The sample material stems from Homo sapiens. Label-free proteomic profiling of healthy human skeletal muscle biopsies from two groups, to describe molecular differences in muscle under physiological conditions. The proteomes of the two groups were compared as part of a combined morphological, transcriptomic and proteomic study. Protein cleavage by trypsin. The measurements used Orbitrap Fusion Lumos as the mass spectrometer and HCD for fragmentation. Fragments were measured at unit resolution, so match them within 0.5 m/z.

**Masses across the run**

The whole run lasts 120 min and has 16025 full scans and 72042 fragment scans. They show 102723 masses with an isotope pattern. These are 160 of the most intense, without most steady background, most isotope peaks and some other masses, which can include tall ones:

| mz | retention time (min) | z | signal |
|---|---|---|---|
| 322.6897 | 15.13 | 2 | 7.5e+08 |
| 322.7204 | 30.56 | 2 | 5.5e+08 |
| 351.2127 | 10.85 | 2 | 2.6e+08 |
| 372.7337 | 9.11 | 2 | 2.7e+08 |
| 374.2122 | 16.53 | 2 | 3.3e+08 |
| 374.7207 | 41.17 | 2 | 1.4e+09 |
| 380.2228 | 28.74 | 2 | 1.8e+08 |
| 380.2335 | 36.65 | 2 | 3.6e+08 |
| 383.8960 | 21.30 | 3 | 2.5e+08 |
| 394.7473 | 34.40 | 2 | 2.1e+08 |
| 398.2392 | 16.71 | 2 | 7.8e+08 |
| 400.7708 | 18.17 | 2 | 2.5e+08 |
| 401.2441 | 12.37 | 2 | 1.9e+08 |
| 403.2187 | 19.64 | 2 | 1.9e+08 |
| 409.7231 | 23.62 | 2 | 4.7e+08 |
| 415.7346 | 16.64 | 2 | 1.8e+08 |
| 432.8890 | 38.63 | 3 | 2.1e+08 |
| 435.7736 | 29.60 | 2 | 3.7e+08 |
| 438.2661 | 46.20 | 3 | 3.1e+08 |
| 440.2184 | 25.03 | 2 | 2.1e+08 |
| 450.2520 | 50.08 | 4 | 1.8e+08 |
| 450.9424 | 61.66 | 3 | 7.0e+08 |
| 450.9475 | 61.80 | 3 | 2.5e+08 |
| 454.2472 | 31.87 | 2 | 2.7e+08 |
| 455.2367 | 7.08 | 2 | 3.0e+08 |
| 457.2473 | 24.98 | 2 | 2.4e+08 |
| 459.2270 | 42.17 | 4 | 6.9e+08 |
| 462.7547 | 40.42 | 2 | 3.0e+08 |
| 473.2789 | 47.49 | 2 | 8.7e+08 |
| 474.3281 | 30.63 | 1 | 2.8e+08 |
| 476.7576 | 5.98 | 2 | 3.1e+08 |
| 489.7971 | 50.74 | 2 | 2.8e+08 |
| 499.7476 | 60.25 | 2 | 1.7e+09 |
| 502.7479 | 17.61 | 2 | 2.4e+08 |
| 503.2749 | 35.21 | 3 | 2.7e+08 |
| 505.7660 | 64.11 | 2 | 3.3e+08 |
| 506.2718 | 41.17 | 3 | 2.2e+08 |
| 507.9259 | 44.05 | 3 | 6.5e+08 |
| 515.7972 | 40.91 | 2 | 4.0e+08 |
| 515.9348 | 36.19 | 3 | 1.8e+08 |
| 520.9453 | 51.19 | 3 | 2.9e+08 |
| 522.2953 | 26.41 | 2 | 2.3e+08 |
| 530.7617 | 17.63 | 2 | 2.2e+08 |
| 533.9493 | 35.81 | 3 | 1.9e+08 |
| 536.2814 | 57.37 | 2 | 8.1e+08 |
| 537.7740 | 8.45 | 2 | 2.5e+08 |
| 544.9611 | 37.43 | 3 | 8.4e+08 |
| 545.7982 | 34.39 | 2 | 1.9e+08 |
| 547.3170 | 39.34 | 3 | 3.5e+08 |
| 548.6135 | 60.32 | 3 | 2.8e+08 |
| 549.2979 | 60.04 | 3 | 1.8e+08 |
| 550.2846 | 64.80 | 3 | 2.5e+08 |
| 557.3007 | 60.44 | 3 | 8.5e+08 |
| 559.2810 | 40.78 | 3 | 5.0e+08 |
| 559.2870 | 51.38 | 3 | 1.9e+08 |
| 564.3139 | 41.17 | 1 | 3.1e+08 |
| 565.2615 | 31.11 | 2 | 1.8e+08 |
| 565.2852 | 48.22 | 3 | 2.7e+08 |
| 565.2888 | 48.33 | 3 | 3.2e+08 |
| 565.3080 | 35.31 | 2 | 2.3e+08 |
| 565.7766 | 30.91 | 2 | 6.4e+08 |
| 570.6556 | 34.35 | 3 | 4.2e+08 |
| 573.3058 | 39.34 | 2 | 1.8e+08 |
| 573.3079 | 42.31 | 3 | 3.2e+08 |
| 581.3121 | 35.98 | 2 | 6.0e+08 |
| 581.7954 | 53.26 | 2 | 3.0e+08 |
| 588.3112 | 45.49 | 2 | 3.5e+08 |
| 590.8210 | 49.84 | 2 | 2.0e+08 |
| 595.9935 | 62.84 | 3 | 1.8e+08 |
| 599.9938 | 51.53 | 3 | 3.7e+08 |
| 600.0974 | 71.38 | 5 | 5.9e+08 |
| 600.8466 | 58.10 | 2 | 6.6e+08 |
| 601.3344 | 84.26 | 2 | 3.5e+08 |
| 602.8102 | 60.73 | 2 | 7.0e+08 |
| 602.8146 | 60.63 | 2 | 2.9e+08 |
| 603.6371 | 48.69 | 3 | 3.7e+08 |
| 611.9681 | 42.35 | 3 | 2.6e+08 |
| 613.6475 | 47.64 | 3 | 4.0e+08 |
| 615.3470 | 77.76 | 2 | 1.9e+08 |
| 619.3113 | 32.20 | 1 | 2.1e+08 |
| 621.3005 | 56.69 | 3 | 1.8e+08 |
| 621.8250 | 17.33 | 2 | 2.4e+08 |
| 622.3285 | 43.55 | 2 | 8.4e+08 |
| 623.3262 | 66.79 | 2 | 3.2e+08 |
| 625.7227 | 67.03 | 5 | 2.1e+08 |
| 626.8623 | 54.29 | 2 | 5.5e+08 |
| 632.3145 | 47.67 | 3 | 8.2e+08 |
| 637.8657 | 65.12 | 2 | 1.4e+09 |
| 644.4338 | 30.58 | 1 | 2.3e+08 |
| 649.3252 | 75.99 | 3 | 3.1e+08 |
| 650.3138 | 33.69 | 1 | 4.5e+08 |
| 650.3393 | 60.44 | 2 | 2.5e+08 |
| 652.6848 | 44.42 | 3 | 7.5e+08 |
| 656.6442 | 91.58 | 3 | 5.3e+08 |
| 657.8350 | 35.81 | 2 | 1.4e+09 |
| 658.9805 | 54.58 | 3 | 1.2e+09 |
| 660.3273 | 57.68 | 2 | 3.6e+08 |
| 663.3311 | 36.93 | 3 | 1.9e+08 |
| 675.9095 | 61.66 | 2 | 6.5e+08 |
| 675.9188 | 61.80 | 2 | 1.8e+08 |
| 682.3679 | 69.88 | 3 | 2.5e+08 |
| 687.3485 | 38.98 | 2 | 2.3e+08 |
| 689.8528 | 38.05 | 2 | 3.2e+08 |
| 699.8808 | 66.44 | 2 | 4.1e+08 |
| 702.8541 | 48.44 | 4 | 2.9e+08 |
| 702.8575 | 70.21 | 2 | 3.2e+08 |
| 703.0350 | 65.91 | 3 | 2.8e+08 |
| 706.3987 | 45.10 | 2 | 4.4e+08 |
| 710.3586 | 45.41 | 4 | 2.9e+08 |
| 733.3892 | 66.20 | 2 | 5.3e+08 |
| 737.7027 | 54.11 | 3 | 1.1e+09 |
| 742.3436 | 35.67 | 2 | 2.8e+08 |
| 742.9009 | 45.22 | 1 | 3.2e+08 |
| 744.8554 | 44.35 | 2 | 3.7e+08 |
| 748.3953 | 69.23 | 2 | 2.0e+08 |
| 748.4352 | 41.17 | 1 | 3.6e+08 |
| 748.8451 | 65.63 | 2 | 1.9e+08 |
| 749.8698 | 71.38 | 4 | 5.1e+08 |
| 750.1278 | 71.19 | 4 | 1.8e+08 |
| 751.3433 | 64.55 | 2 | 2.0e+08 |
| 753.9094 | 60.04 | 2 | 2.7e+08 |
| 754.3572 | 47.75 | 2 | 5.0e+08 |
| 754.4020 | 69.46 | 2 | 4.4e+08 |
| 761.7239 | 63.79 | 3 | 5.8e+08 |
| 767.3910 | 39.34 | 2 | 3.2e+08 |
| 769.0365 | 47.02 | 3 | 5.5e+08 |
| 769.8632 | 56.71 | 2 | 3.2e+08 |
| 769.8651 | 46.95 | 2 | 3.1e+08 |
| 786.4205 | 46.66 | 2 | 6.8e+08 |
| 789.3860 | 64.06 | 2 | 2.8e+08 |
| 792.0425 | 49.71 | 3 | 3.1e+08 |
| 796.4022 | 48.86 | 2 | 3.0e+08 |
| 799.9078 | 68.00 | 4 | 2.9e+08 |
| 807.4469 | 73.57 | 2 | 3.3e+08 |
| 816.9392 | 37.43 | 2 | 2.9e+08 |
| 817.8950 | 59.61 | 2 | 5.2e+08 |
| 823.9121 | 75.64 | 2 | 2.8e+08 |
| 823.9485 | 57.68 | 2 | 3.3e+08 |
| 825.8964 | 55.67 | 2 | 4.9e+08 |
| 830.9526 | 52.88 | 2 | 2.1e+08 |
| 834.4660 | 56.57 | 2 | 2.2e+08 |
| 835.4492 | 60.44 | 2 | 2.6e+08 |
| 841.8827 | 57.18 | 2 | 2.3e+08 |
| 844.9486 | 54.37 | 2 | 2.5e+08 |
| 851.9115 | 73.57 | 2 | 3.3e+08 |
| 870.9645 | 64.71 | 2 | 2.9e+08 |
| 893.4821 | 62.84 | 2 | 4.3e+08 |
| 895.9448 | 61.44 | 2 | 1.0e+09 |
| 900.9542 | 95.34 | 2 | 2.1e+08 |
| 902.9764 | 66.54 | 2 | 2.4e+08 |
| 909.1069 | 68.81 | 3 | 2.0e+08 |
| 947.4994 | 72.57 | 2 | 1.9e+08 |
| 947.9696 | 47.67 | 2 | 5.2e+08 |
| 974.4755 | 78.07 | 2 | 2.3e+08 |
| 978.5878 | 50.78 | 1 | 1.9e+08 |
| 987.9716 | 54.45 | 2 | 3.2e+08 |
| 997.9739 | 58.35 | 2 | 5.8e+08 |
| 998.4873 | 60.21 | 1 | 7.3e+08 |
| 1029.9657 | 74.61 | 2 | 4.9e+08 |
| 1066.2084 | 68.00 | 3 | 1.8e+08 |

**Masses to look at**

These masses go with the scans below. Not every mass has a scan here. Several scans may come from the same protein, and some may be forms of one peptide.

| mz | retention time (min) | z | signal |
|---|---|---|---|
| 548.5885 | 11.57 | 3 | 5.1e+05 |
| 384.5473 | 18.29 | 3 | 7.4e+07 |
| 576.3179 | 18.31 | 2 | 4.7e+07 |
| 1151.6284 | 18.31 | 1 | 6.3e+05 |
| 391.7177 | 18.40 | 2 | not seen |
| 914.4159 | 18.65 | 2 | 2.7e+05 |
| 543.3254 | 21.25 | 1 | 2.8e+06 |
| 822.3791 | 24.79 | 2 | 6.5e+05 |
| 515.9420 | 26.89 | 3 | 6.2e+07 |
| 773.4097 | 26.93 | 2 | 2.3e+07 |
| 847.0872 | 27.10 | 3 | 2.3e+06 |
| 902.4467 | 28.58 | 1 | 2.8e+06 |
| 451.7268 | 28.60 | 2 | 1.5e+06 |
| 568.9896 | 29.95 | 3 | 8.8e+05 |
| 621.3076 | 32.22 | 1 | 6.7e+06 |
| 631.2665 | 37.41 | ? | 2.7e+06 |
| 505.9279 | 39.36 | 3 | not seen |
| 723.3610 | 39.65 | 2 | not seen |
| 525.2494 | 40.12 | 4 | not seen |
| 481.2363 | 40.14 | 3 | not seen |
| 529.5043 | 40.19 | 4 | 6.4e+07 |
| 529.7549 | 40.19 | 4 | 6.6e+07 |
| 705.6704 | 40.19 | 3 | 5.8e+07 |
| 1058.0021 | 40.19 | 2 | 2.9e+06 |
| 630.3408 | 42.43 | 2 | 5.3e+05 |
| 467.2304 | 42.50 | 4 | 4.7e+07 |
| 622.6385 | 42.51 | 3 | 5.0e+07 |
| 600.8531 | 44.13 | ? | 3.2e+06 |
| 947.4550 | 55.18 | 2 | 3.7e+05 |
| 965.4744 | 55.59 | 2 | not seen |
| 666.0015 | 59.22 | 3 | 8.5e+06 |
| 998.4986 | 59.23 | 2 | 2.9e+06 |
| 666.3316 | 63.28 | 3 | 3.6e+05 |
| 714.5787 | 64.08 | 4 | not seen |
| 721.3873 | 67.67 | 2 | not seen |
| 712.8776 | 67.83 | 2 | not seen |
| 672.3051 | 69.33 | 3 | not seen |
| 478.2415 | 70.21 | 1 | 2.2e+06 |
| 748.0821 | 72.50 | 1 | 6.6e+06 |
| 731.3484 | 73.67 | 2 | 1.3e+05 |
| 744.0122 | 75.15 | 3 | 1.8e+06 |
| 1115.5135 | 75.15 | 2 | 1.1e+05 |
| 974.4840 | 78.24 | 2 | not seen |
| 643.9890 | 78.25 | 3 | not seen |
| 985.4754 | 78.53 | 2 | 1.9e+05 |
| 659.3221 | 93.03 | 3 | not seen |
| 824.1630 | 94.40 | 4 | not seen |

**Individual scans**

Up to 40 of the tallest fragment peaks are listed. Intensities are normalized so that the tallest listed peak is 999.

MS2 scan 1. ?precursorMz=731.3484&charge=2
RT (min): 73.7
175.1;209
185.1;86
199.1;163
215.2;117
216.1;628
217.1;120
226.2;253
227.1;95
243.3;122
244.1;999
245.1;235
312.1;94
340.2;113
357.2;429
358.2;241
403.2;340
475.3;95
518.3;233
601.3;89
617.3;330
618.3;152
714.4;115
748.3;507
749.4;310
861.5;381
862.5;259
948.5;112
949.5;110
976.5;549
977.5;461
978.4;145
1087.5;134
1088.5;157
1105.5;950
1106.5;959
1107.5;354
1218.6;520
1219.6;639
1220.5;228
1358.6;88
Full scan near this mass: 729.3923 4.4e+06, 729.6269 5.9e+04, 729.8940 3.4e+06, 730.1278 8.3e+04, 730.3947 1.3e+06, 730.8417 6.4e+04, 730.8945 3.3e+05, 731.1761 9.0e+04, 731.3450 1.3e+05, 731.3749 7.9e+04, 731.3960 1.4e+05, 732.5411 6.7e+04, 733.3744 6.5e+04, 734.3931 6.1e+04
Match: NEIEDLMVDVER - 99%
From: Myosin-7 (MYH7, P12883) (or a close relative)
Assignments: 175.1 y1, 216.1 a2, 226.2 b2-H2O, 244.1 b2, 340.2 b3-NH3, 357.2 b3, 403.2 y3, 518.3 y4, 601.3 b5, 617.3 y5, 618.3 y5 13C, 714.4 b6, 748.3 y6, 749.4 y6 13C, 861.5 y7, 862.5 y7 13C, 976.5 y8, 1087.5 y9-H2O, 1088.5 y9-NH3, 1105.5 y9, 1218.6 y10

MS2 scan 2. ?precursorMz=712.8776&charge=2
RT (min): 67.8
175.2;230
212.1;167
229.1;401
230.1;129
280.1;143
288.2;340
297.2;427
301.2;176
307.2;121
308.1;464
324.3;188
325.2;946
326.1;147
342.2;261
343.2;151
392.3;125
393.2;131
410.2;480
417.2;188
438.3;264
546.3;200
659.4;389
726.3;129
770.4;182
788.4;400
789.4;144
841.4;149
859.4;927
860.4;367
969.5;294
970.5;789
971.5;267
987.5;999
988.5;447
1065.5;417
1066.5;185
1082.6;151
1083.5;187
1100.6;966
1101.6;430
Match: not identified

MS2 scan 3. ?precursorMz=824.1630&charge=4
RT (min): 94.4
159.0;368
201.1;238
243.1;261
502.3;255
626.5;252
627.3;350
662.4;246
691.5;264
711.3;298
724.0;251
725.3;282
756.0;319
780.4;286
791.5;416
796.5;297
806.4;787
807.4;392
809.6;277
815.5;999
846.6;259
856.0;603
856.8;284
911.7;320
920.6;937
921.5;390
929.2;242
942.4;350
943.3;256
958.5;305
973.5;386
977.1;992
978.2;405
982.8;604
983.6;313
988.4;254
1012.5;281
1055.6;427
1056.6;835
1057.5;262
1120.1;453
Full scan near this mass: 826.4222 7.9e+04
Match: Q[Ammonia-loss]LEAEKMELQSALEEAEASLEHEEGKILR - 35%
From: Myosin-7 (MYH7, P12883), if the peptide is right
Assignments: 201.1 y3(2+), 691.5 y12(2+), 756.0 y13(2+), 791.5 y14(2+), 856.0 y15(2+), 920.6 y16(2+), 942.4 b8, 943.3 b8 13C, 977.1 y17(2+), 1012.5 y18(2+), 1055.6 b9, 1120.1 y20(2+)

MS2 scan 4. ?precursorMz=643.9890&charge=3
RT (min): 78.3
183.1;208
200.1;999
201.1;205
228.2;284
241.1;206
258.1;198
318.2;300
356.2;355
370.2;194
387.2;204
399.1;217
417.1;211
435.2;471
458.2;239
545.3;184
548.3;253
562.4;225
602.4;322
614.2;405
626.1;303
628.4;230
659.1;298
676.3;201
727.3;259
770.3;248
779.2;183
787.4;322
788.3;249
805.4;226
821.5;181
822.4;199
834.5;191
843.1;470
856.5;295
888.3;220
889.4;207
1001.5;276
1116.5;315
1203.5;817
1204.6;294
Match: NLQEEISDLT[Dehydrated]EQLGSSGK - 35% or NLQEEISDLTE[Dehydrated]QLGSSGK - 30% or NLQEEISD[Dehydrated]LTEQLGSSGK - 20% or NLQEEIS[Dehydrated]DLTEQLGSSGK - 5%
From: Myosin-7 (MYH7, P12883)
Assignments under the best match: 200.1 a2, 228.2 b2, 356.2 b3, 417.1 y5-H2O, 435.2 y5, 548.3 y6, 602.4 y12(2+), 614.2 b5, 659.1 y13(2+), 676.3 y7, 727.3 b6, 787.4 y8-H2O or y15(2+), 805.4 y8, 888.3 y9, 1001.5 y10, 1116.5 y11, 1203.5 y12, 1204.6 y12 13C

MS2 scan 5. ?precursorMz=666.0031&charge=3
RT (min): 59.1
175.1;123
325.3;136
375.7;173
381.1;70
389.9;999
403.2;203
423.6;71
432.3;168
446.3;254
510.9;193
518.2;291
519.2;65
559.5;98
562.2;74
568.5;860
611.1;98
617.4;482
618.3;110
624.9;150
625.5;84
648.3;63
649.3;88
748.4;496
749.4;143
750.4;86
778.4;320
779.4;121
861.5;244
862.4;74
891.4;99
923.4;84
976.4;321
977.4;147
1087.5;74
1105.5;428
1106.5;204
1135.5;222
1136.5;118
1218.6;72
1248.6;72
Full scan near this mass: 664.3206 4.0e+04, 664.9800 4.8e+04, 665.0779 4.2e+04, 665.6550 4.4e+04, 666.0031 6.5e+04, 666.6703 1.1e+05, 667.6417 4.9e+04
Against scan 1, this peptide measures about 534.31 Da heavier. The peaks in common include that scan's y3, y4, y5, y6, y7, y8, y9 and y10. Moved by the same mass: scan 1's b2 to 778.4 (b6 here), b3 to 891.4 (b7 here), b5 to 1135.5 (b9 here), b6 to 1248.6 (b10 here).
Match: HRLQNEIEDLMVDVER - 99%
From: Myosin-7 (MYH7, P12883) (or a close relative)
Assignments: 175.1 y1, 325.3 b5(2+), 389.9 b6(2+), 403.2 y3, 446.3 b7(2+), 510.9 b8(2+), 518.2 y4, 519.2 y4 13C, 568.5 b9(2+), 617.4 y5, 618.3 y5 13C, 624.9 b10(2+), 649.3 b5, 748.4 y6, 749.4 y6 13C, 778.4 b6, 779.4 b6 13C, 861.5 y7, 862.4 y7 13C, 891.4 b7, 976.4 y8, 977.4 y8 13C, 1087.5 y9-H2O, 1105.5 y9, 1106.5 y9 13C, 1135.5 b9, 1136.5 b9 13C, 1218.6 y10, 1248.6 b10

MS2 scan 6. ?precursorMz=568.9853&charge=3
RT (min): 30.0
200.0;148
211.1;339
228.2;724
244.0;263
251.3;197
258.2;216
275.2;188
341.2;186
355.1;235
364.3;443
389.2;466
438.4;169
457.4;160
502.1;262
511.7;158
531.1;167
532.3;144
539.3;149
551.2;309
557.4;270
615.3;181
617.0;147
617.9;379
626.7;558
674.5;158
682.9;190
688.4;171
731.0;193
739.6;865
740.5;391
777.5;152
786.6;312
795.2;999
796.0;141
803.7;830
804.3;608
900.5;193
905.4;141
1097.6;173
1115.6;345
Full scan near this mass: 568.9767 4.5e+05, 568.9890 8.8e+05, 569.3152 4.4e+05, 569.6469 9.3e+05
Match: VQLLHS[Dehydrated]QNTSLINQK - 55% or VQLLHSQNTS[Dehydrated]LINQK - 20% or VQLLHSQNT[Dehydrated]SLINQK - 15%
From: Myosin-7 (MYH7, P12883) (or a close relative)
Assignments under the best match: 211.1 b2-NH3, 228.2 b2, 258.2 y2-NH3, 275.2 y2, 341.2 b3, 389.2 y3, 502.1 b9(2+) or y4, 615.3 y5, 626.7 y11(2+), 682.9 y12(2+), 739.6 y13(2+), 803.7 y14(2+), 900.5 y8-NH3, 1097.6 y10-NH3

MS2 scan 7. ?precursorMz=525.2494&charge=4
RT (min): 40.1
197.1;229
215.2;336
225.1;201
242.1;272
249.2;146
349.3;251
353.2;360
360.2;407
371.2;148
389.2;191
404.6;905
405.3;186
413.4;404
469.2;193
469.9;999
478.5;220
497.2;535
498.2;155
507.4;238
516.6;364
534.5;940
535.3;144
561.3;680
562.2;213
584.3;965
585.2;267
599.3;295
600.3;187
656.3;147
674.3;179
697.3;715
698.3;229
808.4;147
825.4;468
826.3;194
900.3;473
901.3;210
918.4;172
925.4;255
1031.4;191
Match: KMEGDLN[Ammonia-loss]EMEIQLSHANR - 75%
From: Myosin-7 (MYH7, P12883) (or a close relative), if the peptide is right
Assignments: 242.1 b2-H2O, 249.2 y4(2+), 349.3 y6(2+), 360.2 y3, 371.2 b3-H2O, 389.2 b3, 413.4 y7(2+), 469.9 y8(2+), 497.2 y4, 498.2 y4 13C, 507.4 b9-H2O(2+) or y13-H2O(3+), 516.6 b9(2+), 534.5 y9(2+), 561.3 b5, 562.2 b5 13C, 584.3 y5, 585.2 y5 13C, 674.3 b6, 697.3 y6, 698.3 y6 13C, 808.4 y7-NH3, 825.4 y7, 826.3 y7 13C, 900.3 b8, 901.3 b8 13C, 1031.4 b9

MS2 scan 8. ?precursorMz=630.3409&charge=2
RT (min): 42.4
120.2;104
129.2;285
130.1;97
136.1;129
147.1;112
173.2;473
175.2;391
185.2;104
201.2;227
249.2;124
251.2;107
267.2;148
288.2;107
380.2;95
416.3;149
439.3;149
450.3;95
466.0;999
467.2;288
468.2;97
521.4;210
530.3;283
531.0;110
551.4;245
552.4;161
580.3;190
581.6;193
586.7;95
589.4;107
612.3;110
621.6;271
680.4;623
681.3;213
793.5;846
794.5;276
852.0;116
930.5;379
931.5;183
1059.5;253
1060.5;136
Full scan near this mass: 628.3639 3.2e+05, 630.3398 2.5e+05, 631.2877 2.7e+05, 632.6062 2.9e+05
Match: SLEHLETFKR - 99%
From: Myosin-7 (MYH7, P12883) (or a close relative)
Assignments: 120.2 immonium F, 173.2 a2, 175.2 y1, 201.2 b2, 439.3 a4, 450.3 y3, 466.0 y7(2+), 467.2 b4, 468.2 b4 13C, 530.3 y8(2+), 551.4 y4, 580.3 b5, 621.6 parent-H2O(2+), 680.4 y5, 681.3 y5 13C, 793.5 y6, 794.5 y6 13C, 930.5 y7, 931.5 y7 13C, 1059.5 y8, 1060.5 y8 13C

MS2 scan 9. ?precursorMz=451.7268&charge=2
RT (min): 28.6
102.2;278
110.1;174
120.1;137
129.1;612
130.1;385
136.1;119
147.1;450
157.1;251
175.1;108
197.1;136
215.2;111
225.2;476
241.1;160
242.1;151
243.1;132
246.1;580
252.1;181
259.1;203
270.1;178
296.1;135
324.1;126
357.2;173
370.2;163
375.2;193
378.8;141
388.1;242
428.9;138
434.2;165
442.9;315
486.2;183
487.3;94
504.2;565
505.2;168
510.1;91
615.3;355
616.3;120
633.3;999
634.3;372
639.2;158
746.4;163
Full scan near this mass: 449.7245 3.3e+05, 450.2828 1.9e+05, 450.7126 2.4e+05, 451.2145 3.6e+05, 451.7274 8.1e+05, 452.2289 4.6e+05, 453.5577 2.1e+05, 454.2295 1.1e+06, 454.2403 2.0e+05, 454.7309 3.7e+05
Match: [Formyl]-QLEEEVK - 90%
From: Myosin-7 (MYH7, P12883) (or a close relative)
Assignments: 129.1 a1 or y1-H2O, 147.1 y1, 157.1 b1, 246.1 y2, 252.1 b2-H2O, 270.1 b2, 357.2 y3-H2O, 375.2 y3, 442.9 parent-H2O(2+), 486.2 y4-H2O, 504.2 y4, 505.2 y4 13C, 510.1 b4-H2O, 633.3 y5, 634.3 y5 13C, 639.2 b5-H2O, 746.4 y6

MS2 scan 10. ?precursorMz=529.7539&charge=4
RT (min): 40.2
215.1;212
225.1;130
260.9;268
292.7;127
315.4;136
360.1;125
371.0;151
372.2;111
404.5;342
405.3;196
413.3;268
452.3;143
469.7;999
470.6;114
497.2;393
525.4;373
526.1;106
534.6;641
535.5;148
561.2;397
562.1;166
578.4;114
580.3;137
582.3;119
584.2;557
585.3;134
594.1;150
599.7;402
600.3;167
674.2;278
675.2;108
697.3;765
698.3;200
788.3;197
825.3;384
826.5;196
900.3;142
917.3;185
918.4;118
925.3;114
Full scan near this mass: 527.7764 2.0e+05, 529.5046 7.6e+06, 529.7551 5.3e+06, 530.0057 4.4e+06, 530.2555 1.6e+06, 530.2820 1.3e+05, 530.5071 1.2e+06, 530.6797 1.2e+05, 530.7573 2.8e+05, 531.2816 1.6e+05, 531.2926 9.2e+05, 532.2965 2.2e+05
Match: KMEGDLNEMEIQLSHANR at M+1 - 85%
From: Myosin-7 (MYH7, P12883) (or a close relative)
Assignments: 292.7 y5(2+), 360.1 y3, 371.0 b3-H2O, 413.3 y7(2+), 469.7 y8(2+), 497.2 y4, 534.6 y9(2+), 561.2 b5, 562.1 b5 13C, 584.2 y5, 585.3 y5 13C, 599.7 y10(2+), 674.2 b6, 675.2 b6 13C, 697.3 y6, 698.3 y6 13C, 788.3 b7, 825.3 y7, 826.5 y7 13C, 917.3 b8, 918.4 b8 13C

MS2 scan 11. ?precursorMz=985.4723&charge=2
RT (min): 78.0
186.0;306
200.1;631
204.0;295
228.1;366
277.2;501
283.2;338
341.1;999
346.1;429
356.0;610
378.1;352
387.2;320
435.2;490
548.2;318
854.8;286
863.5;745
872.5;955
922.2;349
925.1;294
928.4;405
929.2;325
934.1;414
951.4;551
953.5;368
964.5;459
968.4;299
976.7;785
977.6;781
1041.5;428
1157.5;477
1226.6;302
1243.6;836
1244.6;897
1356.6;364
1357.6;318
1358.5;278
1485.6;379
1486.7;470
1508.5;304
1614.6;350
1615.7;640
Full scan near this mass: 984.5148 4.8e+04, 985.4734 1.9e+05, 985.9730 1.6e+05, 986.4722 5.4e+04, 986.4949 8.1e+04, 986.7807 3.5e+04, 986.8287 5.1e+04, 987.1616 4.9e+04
Match: NLQEEISDLTEQLGSSGK + a sodium ion in place of a proton (+21.982 Da) (site open) - 90%
From: Myosin-7 (MYH7, P12883)
Assignments: 186.0 y2-H2O, 200.1 a2, 204.0 y2, 228.1 b2, 378.1 y4, 435.2 y5, 548.2 y6, 928.4 y9, 976.7 parent-H2O(2+), 1041.5 y10, 1243.6 y12, 1356.6 y13, 1357.6 y13 13C, 1485.6 y14, 1614.6 y15

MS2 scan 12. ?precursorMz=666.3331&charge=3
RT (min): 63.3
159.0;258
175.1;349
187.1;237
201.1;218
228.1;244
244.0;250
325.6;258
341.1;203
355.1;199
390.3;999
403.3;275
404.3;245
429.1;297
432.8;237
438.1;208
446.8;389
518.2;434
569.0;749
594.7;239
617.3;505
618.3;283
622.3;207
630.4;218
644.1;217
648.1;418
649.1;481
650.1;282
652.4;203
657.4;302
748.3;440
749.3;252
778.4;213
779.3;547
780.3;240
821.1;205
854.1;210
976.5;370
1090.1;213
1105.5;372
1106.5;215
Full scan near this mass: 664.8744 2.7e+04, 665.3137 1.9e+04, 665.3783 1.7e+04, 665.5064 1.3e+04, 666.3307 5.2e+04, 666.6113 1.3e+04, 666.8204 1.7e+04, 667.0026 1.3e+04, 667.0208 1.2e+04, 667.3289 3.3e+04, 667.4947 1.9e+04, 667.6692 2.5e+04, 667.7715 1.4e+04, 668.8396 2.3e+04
Compared with scan 5, the neutral mass is about 0.99 Da heavier. Shared peaks include scan 5's b9(2+), y1, y3, y4, y5, y6, y8 and y9.
Match: HRLQN[Deamidated]EIEDLMVDVER - 55% or HRLQ[Deamidated]NEIEDLMVDVER - 30%
From: Myosin-7 (MYH7, P12883) (or a close relative)
Assignments under the best match: 175.1 y1, 325.6 b5(2+), 390.3 b6(2+), 403.3 y3, 446.8 b7(2+), 518.2 y4, 569.0 b9(2+), 617.3 y5, 622.3 a5, 748.3 y6, 749.3 y6 13C, 779.3 b6, 780.3 b6 13C, 976.5 y8, 1105.5 y9, 1106.5 y9 13C

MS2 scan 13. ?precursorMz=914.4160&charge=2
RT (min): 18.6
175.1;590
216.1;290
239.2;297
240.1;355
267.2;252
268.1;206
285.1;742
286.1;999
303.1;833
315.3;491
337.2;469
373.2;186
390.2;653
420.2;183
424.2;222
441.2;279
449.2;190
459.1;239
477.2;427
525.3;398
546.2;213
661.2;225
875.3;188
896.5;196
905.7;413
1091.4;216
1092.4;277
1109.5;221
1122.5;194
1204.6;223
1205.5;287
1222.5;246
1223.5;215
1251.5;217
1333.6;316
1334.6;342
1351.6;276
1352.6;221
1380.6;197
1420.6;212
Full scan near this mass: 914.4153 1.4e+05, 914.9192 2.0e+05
Match: none found

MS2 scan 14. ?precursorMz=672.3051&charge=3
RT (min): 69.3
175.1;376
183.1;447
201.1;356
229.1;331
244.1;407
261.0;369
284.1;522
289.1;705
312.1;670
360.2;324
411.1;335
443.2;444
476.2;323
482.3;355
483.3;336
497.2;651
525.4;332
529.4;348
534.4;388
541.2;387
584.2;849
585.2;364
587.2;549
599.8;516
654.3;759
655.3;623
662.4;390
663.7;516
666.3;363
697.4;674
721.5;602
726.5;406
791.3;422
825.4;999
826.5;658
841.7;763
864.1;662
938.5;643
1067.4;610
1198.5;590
Match: no reliable match

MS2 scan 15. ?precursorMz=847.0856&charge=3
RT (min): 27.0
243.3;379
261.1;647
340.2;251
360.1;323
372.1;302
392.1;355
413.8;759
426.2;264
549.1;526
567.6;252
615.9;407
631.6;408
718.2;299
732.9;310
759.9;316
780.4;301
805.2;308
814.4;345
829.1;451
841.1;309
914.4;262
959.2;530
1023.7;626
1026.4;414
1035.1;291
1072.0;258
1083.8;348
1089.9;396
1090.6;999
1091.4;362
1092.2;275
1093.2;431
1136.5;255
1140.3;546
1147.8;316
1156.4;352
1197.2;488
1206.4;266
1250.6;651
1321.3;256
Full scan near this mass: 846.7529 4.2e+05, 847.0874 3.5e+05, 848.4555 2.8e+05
Match: KVQ[Deamidated]HELDEAEERADIAESQVNK - 75% or KVQHELDEAEERADIAESQVNK at M+1 - 5%
From: Myosin-7 (MYH7, P12883) (or a close relative)
Assignments under the best match: 261.1 y2, 340.2 b3-NH3, 360.1 y3, 426.2 b7(2+), 615.9 y11(2+), 718.2 b6-H2O, 780.4 y14(2+), 841.1 parent-H2O(3+), 959.2 y17(2+), 1023.7 y18(2+), 1026.4 b18(2+), 1090.6 b19(2+), 1140.3 b20(2+), 1156.4 y20(2+), 1197.2 b21(2+), 1206.4 y21(2+)

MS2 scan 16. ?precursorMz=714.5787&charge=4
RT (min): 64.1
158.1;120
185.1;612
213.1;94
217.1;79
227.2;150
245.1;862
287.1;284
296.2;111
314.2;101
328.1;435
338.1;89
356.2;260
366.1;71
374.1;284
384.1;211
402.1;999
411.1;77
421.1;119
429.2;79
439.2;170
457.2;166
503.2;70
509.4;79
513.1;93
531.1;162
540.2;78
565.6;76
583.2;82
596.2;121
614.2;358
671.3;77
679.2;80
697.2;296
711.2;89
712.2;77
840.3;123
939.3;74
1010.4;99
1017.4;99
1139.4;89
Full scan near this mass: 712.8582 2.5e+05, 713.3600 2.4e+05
Match: KKMDADLSQLQTEVEEAVQEC[Glutathione]R - 40%
From: Myosin-7 (MYH7, P12883), if the peptide is right
Assignments: 158.1 y1-NH3, 402.1 b7(2+), 503.2 b4, 509.4 b9(2+), 565.6 b10(2+), 583.2 y2, 840.3 y4, 939.3 y5, 1010.4 y6, 1017.4 b9, 1139.4 y7

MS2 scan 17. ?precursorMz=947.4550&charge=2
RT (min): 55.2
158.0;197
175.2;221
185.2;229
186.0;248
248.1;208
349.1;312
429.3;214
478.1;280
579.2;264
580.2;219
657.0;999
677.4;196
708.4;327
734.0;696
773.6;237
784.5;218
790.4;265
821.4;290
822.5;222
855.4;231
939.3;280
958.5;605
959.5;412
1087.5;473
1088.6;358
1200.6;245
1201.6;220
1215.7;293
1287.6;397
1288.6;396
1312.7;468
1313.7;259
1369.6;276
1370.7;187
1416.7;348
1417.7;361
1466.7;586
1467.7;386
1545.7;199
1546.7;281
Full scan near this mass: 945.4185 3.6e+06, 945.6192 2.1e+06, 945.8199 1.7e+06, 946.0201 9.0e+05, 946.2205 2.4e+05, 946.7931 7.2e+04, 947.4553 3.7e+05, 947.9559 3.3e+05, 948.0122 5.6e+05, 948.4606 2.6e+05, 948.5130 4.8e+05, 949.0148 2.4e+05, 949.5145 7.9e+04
Match: NAYEESLEHLETFK[Formyl]R - 45% or NAYEESLEHLET[Formyl]FKR - 45%
From: Myosin-7 (MYH7, P12883) (or a close relative)
Assignments under the best match: 158.0 a2 or y1-NH3, 175.2 y1, 186.0 b2, 349.1 b3, 478.1 b4, 579.2 y4 or a5, 708.4 y5, 773.6 y12(2+), 790.4 b7-NH3, 821.4 y6, 958.5 y7, 959.5 y7 13C, 1087.5 y8, 1088.6 y8 13C, 1200.6 y9, 1201.6 y9 13C, 1287.6 y10, 1288.6 y10 13C, 1416.7 y11, 1417.7 y11 13C, 1545.7 y12, 1546.7 b13-NH3

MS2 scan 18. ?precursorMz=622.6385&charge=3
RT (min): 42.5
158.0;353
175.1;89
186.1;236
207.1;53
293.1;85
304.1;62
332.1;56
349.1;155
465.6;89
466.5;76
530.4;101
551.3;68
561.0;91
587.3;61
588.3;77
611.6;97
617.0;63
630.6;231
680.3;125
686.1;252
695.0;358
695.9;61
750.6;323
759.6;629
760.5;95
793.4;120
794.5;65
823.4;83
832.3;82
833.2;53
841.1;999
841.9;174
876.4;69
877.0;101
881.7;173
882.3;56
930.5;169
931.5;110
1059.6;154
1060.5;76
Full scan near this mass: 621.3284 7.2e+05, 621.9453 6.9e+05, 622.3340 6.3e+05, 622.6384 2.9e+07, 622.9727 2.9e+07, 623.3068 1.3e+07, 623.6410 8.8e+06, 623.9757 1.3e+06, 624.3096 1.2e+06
Against scan 8, this peptide measures about 606.23 Da heavier. Recurring here: scan 8's y1, y4, y5, y6, y7, y7(2+), y8 and y8(2+).
Match: NAYEESLEHLETFKR - 99%
From: Myosin-7 (MYH7, P12883) (or a close relative)
Assignments: 158.0 a2, 175.1 y1, 186.1 b2, 304.1 b5(2+), 332.1 b3-NH3, 349.1 b3, 465.6 y7(2+), 530.4 y8(2+), 551.3 y4, 561.0 y13(3+), 587.3 y9(2+), 617.0 parent-H2O(3+), 630.6 y10(2+), 680.3 y5, 686.1 y11-H2O(2+), 695.0 y11(2+), 750.6 y12-H2O(2+), 759.6 y12(2+), 793.4 y6, 794.5 y6 13C, 841.1 y13(2+), 876.4 y14(2+), 930.5 y7, 931.5 y7 13C, 1059.6 y8, 1060.5 y8 13C

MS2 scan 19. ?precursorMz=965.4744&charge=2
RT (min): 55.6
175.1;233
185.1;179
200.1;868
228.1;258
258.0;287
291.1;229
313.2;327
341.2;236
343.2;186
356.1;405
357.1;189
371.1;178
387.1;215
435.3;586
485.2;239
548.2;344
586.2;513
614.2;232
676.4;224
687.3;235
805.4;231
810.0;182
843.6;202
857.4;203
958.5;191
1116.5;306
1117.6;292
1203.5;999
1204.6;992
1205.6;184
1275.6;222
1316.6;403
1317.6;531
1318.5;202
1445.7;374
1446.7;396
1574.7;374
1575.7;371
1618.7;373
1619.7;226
Relative to scan 11, the neutral mass is about 40.00 Da lighter. Recurring here: scan 11's b2, y5 and y6. Shifted by that mass: scan 11's y12 to 1203.5, y13 to 1316.6, y14 to 1445.7, y15 to 1574.7.
Match: NLQEEISD[Dehydrated]LTEQLGSSGK - 55% or NLQEEISDLT[Dehydrated]EQLGSSGK - 25% or NLQEEIS[Dehydrated]DLTEQLGSSGK - 5%
From: Myosin-7 (MYH7, P12883)
Assignments under the best match: 200.1 a2, 228.1 b2, 291.1 y3, 356.1 b3, 435.3 y5, 485.2 b4, 548.2 y6, 586.2 a5, 614.2 b5, 676.4 y7, 805.4 y8, 1116.5 y11, 1203.5 y12, 1316.6 y13, 1445.7 y14, 1446.7 y14 13C, 1574.7 y15, 1575.7 y15 13C

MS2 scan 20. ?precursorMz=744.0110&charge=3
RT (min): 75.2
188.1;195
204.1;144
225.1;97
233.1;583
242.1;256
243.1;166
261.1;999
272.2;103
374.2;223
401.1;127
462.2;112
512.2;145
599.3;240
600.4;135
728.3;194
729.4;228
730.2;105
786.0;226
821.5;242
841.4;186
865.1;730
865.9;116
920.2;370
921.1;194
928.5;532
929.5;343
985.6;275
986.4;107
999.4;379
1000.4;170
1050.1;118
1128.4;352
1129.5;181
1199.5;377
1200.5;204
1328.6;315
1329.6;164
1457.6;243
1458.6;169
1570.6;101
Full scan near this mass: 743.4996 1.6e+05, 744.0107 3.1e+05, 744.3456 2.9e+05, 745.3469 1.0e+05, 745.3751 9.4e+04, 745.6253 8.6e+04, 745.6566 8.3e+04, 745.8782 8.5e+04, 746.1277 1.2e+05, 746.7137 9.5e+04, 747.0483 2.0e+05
Match: MELQSALEEAEASLEHEEGK - 99%
From: Myosin-7 (MYH7, P12883)
Assignments: 204.1 y2, 233.1 a2, 261.1 b2, 374.2 b3, 462.2 y4, 599.3 y5, 728.3 y6, 729.4 y13(2+), 786.0 y14(2+), 821.5 y15(2+), 841.4 y7, 865.1 y16(2+), 928.5 y8, 929.5 y8 13C, 985.6 y18(2+), 999.4 y9, 1000.4 y9 13C, 1050.1 y19(2+), 1128.4 y10, 1129.5 y10 13C, 1199.5 y11, 1200.5 y11 13C, 1328.6 y12, 1329.6 y12 13C, 1457.6 y13, 1458.6 y13 13C, 1570.6 y14

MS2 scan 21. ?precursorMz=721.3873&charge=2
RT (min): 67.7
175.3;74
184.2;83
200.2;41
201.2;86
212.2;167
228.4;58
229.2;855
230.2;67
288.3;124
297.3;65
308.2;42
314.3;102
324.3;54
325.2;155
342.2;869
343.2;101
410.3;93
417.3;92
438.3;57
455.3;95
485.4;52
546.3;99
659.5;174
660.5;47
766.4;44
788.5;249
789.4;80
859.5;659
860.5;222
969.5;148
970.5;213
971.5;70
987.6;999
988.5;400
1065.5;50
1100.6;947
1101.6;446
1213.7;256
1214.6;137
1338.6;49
Match: NNLLQAELEELR - 99%
From: Myosin-7 (MYH7, P12883) (or a close relative)
Assignments: 175.3 y1, 201.2 a2, 212.2 b2-NH3, 229.2 b2, 288.3 y2, 314.3 a3, 324.3 b3-H2O, 325.2 b3-NH3, 342.2 b3, 417.3 y3, 438.3 b4-NH3, 455.3 b4, 485.4 y8-H2O(2+), 546.3 y4, 659.5 y5, 660.5 y5 13C, 766.4 b7-NH3, 788.5 y6, 789.4 y6 13C, 859.5 y7, 860.5 y7 13C, 969.5 y8-H2O, 970.5 y8-NH3, 971.5 y8-NH3 13C, 987.6 y8, 988.5 y8 13C, 1100.6 y9, 1101.6 y9 13C, 1213.7 y10, 1214.6 y10 13C

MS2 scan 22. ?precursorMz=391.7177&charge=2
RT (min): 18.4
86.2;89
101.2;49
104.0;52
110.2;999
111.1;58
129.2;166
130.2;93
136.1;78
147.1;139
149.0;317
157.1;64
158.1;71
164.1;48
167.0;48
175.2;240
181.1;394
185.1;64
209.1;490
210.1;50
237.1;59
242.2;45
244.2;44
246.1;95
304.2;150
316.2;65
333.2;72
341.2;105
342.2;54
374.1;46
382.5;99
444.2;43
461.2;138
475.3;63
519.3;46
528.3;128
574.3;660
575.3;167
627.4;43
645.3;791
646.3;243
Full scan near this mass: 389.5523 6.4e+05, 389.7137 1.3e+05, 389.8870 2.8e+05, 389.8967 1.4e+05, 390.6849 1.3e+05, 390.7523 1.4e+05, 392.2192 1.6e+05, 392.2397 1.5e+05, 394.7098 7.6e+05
Match: HALQSAR - 99%
From: Myosin-7 (MYH7, P12883) (or a close relative)
Assignments: 86.2 immonium L/I, 157.1 y1-H2O, 158.1 y1-NH3, 175.2 y1, 181.1 a2, 209.1 b2, 246.1 y2, 304.2 b3-H2O, 316.2 y3-NH3, 333.2 y3, 382.5 parent-H2O(2+), 444.2 y4-NH3, 461.2 y4, 519.3 b5-H2O, 574.3 y5, 575.3 y5 13C, 627.4 y6-H2O, 645.3 y6, 646.3 y6 13C

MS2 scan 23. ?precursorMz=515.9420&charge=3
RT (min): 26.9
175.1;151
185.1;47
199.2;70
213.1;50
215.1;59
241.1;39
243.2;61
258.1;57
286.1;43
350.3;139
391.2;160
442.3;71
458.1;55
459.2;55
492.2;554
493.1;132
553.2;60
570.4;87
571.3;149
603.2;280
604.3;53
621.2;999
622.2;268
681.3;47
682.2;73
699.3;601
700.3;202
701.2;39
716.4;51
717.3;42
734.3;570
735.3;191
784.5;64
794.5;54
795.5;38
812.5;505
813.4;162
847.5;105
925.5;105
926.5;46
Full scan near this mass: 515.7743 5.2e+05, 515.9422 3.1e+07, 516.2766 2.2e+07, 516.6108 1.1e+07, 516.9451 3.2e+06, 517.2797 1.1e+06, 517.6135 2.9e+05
Match: KLAEQELIETSER - 99%
From: Myosin-7 (MYH7, P12883) (or a close relative)
Assignments: 175.1 y1, 350.3 b6(2+), 391.2 y3, 442.3 b4, 492.2 y4, 493.1 y4 13C, 570.4 b5, 603.2 y5-H2O, 621.2 y5, 622.2 y5 13C, 681.3 b6-H2O, 699.3 b6, 700.3 b6 13C, 716.4 y6-H2O, 734.3 y6, 735.3 y6 13C, 794.5 b7-H2O, 812.5 b7, 813.4 b7 13C, 847.5 y7, 925.5 b8, 926.5 b8 13C

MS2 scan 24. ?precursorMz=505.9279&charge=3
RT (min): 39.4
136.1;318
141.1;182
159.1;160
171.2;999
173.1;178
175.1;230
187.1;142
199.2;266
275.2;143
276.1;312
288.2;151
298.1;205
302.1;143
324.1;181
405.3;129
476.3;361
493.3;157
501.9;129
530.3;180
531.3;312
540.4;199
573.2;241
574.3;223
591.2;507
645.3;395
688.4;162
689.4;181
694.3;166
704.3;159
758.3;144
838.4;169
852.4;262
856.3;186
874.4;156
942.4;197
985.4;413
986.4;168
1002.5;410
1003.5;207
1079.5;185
Match: none found

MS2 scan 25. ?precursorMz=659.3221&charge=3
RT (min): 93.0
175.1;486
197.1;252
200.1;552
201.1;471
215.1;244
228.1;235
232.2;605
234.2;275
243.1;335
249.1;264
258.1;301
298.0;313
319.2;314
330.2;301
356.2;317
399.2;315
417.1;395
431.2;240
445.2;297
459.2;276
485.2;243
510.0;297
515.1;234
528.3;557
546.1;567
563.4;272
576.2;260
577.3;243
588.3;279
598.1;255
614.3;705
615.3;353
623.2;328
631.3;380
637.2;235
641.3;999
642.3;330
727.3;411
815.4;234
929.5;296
Match: NLQEEISDLTEQLGSSGK[Formyl] - 90%
From: Myosin-7 (MYH7, P12883)
Assignments: 175.1 y1, 200.1 a2, 215.1 y2-NH3, 228.1 b2, 232.2 y2, 319.2 y3, 356.2 b3, 445.2 y5-H2O, 459.2 y9-NH3(2+) or y9-H2O(2+), 485.2 b4, 563.4 b10-H2O(2+), 576.2 y6, 614.3 b5, 615.3 b5 13C, 637.2 b11(2+), 727.3 b6, 815.4 y8-H2O, 929.5 b8

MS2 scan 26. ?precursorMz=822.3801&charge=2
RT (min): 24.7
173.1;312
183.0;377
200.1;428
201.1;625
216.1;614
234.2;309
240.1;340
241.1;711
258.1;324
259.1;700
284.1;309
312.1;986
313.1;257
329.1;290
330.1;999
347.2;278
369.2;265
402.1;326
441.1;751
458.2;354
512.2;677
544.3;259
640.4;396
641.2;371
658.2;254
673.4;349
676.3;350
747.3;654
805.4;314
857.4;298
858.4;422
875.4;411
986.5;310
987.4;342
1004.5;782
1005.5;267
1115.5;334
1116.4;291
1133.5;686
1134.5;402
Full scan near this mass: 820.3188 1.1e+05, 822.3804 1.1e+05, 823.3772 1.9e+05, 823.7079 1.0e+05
Match: unassigned

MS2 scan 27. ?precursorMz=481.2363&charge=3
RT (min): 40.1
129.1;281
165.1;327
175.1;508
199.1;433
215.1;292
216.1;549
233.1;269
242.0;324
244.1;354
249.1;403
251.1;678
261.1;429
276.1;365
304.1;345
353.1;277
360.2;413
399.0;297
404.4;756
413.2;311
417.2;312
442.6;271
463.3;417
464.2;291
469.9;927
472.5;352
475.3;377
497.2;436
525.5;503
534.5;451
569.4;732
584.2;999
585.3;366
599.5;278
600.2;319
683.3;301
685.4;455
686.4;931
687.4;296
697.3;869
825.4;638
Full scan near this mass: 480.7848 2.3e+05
Match: NEMEIQLSHANR - 90%
From: Myosin-7 (MYH7, P12883) (or a close relative)
Assignments: 175.1 y1, 216.1 a2, 233.1 y6(3+), 244.1 b2, 276.1 y7(3+), 360.2 y3, 413.2 y7(2+), 469.9 y8(2+), 475.3 parent-H2O(3+), 497.2 y4, 534.5 y9(2+), 584.2 y5, 585.3 y5 13C, 599.5 y10(2+), 697.3 y6, 825.4 y7

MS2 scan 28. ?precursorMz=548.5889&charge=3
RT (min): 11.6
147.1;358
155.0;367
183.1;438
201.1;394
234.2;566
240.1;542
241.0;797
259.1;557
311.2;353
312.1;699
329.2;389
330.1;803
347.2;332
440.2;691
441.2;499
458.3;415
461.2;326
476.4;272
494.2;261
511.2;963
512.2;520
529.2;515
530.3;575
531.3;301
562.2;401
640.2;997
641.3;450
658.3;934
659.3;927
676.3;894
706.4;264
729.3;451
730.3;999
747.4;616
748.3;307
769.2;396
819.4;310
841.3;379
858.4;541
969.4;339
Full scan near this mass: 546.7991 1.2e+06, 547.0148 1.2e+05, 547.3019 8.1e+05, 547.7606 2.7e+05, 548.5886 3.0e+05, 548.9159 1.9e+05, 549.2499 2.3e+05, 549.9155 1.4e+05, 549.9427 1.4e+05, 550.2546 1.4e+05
Match: QAEEAEE[Dehydrated]QANTNLSK - 85%
From: Myosin-7 (MYH7, P12883) (or a close relative)
Assignments: 147.1 y1, 234.2 y2, 329.2 b3, 347.2 y3, 458.3 b4, 461.2 y4, 494.2 y9(2+), 511.2 b5-H2O, 529.2 b5, 562.2 y5, 640.2 b6-H2O or b12-H2O(2+), 658.3 b6 or y12(2+), 676.3 y6, 747.4 y7, 748.3 y7 13C, 769.2 b7

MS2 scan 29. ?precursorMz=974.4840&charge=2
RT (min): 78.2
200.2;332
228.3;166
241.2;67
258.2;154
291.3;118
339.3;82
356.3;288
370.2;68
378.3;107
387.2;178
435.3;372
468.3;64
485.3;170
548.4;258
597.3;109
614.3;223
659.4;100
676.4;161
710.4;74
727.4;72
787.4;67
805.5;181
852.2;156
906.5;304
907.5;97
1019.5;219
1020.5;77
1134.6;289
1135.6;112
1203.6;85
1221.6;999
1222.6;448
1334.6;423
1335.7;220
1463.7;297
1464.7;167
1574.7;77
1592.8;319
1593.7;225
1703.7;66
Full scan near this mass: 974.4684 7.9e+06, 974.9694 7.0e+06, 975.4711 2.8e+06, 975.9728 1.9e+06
Against scan 11, this peptide measures about 21.98 Da lighter. Shared peaks include scan 11's b2, y4, y5 and y6. Moved by the same mass: that scan's y9 to 906.5, y10 to 1019.5, y12 to 1221.6, y13 to 1334.6, y14 to 1463.7.
Match: NLQEEISDLTEQLGSSGK - 99%
From: Myosin-7 (MYH7, P12883)
Assignments: 200.2 a2, 228.3 b2, 291.3 y3, 339.3 b3-NH3, 356.3 b3, 378.3 y4, 435.3 y5, 468.3 b4-NH3, 485.3 b4, 548.4 y6, 597.3 b5-NH3, 614.3 b5, 659.4 y7-NH3, 676.4 y7, 710.4 b6-NH3, 727.4 b6, 787.4 y8-H2O, 805.5 y8, 852.2 y16-H2O(2+), 906.5 y9, 907.5 y9 13C, 1019.5 y10, 1020.5 y10 13C, 1134.6 y11, 1135.6 y11 13C, 1203.6 y12-H2O, 1221.6 y12, 1222.6 y12 13C, 1334.6 y13, 1335.7 y13 13C, 1463.7 y14, 1464.7 y14 13C, 1574.7 y15-H2O, 1592.8 y15, 1593.7 y15 13C, 1703.7 y16-NH3

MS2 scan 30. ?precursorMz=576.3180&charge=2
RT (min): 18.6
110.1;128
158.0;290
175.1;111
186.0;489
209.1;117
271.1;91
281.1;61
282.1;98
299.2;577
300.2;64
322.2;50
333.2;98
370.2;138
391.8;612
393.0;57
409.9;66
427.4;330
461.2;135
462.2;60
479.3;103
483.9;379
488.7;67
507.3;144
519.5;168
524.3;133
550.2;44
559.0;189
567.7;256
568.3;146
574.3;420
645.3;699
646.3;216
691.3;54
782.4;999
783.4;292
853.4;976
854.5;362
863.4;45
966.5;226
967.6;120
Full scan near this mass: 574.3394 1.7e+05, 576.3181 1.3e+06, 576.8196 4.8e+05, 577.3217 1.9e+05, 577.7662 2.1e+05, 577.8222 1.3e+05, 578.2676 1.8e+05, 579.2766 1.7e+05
Relative to scan 22, the neutral mass is about 369.20 Da heavier. Shared peaks include scan 22's y1, y3, y4, y5 and y6.
Match: NALAHALQSAR - 99%
From: Myosin-7 (MYH7, P12883) (or a close relative)
Assignments: 110.1 immonium H, 158.0 a2 or y1-NH3, 175.1 y1, 186.0 b2, 271.1 a3, 281.1 b3-H2O, 282.1 b3-NH3, 299.2 b3, 333.2 y3, 370.2 b4, 391.8 y7(2+), 427.4 y8(2+), 461.2 y4, 479.3 a5, 483.9 y9(2+), 507.3 b5, 519.5 y10(2+), 550.2 a6, 568.3 parent-NH3(2+), 574.3 y5, 645.3 y6, 646.3 y6 13C, 691.3 b7, 782.4 y7, 783.4 y7 13C, 853.4 y8, 854.5 y8 13C, 966.5 y9, 967.6 y9 13C

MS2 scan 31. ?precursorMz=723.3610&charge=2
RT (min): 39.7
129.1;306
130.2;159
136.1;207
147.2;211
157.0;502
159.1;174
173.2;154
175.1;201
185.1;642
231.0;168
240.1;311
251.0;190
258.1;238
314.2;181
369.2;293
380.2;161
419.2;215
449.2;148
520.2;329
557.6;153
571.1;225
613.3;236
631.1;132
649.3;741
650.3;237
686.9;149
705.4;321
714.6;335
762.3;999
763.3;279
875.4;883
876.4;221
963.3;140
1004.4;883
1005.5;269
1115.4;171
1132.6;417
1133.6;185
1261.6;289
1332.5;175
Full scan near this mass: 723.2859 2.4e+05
Match: LAEQELIETS[Formyl]ER - 80% or LAEQELIET[Formyl]SER - 5%
From: Myosin-7 (MYH7, P12883) (or a close relative)
Assignments under the best match: 157.0 a2 or y1-H2O, 175.1 y1, 185.1 b2, 314.2 b3, 419.2 y3, 520.2 y4, 571.1 b5, 649.3 y5, 650.3 y5 13C, 714.6 parent-H2O(2+), 762.3 y6, 763.3 y6 13C, 875.4 y7, 876.4 y7 13C, 1004.4 y8, 1005.5 y8 13C, 1115.4 y9-NH3, 1132.6 y9, 1133.6 y9 13C, 1261.6 y10, 1332.5 y11

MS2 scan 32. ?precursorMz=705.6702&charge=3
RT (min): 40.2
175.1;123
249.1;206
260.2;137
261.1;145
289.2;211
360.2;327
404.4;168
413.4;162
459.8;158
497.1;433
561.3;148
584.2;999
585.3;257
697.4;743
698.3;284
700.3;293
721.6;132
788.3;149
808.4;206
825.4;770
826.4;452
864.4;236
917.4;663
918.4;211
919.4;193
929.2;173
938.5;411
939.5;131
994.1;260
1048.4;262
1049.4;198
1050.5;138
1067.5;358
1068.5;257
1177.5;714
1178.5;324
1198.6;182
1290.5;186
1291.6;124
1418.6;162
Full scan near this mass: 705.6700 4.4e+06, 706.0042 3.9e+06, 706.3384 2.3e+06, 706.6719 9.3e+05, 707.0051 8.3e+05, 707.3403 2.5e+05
Compared with scan 27, the neutral mass is about 673.30 Da heavier. The peaks in common include that scan's y1, y3, y4, y5, y6, y7 and y7(2+). Moved by the same mass: that scan's b2 to 917.4 (b8 here).
Match: KMEGDLNEMEIQLSHANR - 99%
From: Myosin-7 (MYH7, P12883) (or a close relative)
Assignments: 175.1 y1, 249.1 y4(2+), 260.2 b2, 289.2 y2, 360.2 y3, 413.4 y7(2+), 497.1 y4, 561.3 b5, 584.2 y5, 585.3 y5 13C, 697.4 y6, 698.3 y6 13C, 721.6 y12(2+), 788.3 b7, 808.4 y7-NH3, 825.4 y7, 826.4 y7 13C, 864.4 y15(2+), 917.4 b8, 918.4 b8 13C, 938.5 y8, 939.5 y8 13C, 994.1 y17(2+), 1048.4 b9, 1049.4 b9 13C, 1067.5 y9, 1068.5 y9 13C, 1177.5 b10, 1178.5 b10 13C, 1198.6 y10, 1290.5 b11, 1291.6 b11 13C, 1418.6 b12

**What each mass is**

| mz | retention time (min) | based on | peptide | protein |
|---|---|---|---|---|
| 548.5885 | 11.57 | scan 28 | QAEEAEE[Dehydrated]QANTNLSK | MYH7 (or a close relative) |
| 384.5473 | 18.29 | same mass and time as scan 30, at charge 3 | NALAHALQSAR | MYH7 (or a close relative) |
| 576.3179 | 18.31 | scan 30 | NALAHALQSAR | MYH7 (or a close relative) |
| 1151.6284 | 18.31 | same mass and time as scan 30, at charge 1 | NALAHALQSAR | MYH7 (or a close relative) |
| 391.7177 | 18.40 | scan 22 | HALQSAR | MYH7 (or a close relative) |
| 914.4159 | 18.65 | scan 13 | unknown | - |
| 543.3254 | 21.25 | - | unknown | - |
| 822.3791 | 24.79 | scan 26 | unknown | - |
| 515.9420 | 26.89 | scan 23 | KLAEQELIETSER | MYH7 (or a close relative) |
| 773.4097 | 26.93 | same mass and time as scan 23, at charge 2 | KLAEQELIETSER | MYH7 (or a close relative) |
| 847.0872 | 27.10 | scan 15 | KVQ[Deamidated]HELDEAEERADIAESQVNK (modification uncertain) | MYH7 (or a close relative) |
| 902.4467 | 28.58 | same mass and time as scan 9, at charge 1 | [Formyl]-QLEEEVK | MYH7 (or a close relative) |
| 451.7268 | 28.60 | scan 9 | [Formyl]-QLEEEVK | MYH7 (or a close relative) |
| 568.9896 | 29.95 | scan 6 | VQLLHS[Dehydrated]QNTSLINQK (site uncertain) | MYH7 (or a close relative) |
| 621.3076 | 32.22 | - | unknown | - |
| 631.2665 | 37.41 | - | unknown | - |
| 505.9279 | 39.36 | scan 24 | unknown | - |
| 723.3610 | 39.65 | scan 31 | LAEQELIETS[Formyl]ER (site uncertain) | MYH7 (or a close relative) |
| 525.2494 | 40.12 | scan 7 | KMEGDLN[Ammonia-loss]EMEIQLSHANR (uncertain) | MYH7 (or a close relative), if the peptide is right |
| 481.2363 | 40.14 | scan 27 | NEMEIQLSHANR | MYH7 (or a close relative) |
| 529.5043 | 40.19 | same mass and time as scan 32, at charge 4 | KMEGDLNEMEIQLSHANR | MYH7 (or a close relative) |
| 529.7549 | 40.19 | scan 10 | KMEGDLNEMEIQLSHANR at M+1 | MYH7 (or a close relative) |
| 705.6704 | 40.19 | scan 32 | KMEGDLNEMEIQLSHANR | MYH7 (or a close relative) |
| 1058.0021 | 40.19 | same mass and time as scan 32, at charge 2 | KMEGDLNEMEIQLSHANR | MYH7 (or a close relative) |
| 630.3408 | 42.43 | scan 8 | SLEHLETFKR | MYH7 (or a close relative) |
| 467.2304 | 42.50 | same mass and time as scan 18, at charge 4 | NAYEESLEHLETFKR | MYH7 (or a close relative) |
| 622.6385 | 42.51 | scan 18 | NAYEESLEHLETFKR | MYH7 (or a close relative) |
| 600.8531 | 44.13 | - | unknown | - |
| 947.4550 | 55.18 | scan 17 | NAYEESLEHLETFK[Formyl]R (site uncertain) | MYH7 (or a close relative) |
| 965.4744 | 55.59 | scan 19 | NLQEEISD[Dehydrated]LTEQLGSSGK (site uncertain) | MYH7 |
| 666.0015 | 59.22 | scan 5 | HRLQNEIEDLMVDVER | MYH7 (or a close relative) |
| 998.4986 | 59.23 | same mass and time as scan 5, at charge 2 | HRLQNEIEDLMVDVER | MYH7 (or a close relative) |
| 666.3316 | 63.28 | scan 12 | HRLQN[Deamidated]EIEDLMVDVER (site uncertain) | MYH7 (or a close relative) |
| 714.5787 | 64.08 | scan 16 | KKMDADLSQLQTEVEEAVQEC[Glutathione]R (only a guess) | MYH7, if the peptide is right |
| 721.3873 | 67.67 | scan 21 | NNLLQAELEELR | MYH7 (or a close relative) |
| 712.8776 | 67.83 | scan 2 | unknown | - |
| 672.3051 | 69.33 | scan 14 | unknown | - |
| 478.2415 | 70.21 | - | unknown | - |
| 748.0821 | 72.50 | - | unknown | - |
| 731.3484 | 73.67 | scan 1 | NEIEDLMVDVER | MYH7 (or a close relative) |
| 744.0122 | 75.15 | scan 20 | MELQSALEEAEASLEHEEGK | MYH7 |
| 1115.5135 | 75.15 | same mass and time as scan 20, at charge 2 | MELQSALEEAEASLEHEEGK | MYH7 |
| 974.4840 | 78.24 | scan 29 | NLQEEISDLTEQLGSSGK | MYH7 |
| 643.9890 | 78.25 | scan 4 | NLQEEISDLT[Dehydrated]EQLGSSGK (site uncertain) | MYH7 |
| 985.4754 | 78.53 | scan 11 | NLQEEISDLTEQLGSSGK plus a sodium ion in place of a proton (+21.982 Da), site not determined | MYH7 |
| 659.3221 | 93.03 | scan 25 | NLQEEISDLTEQLGSSGK[Formyl] | MYH7 |
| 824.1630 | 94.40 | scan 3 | Q[Ammonia-loss]LEAEKMELQSALEEAEASLEHEEGKILR (only a guess) | MYH7, if the peptide is right |

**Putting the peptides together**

- Scans 1, 4, 5, 6, 8, 9, 10, 11, 12, 15, 17, 18, 19, 20, 21, 22, 23, 25, 27, 28, 29, 30, 31 and 32: 17 peptides of Myosin-7 (MYH7, P12883). These scans cover residues 1318-1324, 1327-1337, 1419-1434, 1486-1500, 1504-1521, 1538-1557, 1617-1634, 1678-1689, 1700-1727, 1881-1895 and 1898-1919 of its 1935 residues. 15 of the peptides could also come from a close relative. Scans 3, 7 and 16 may belong here too.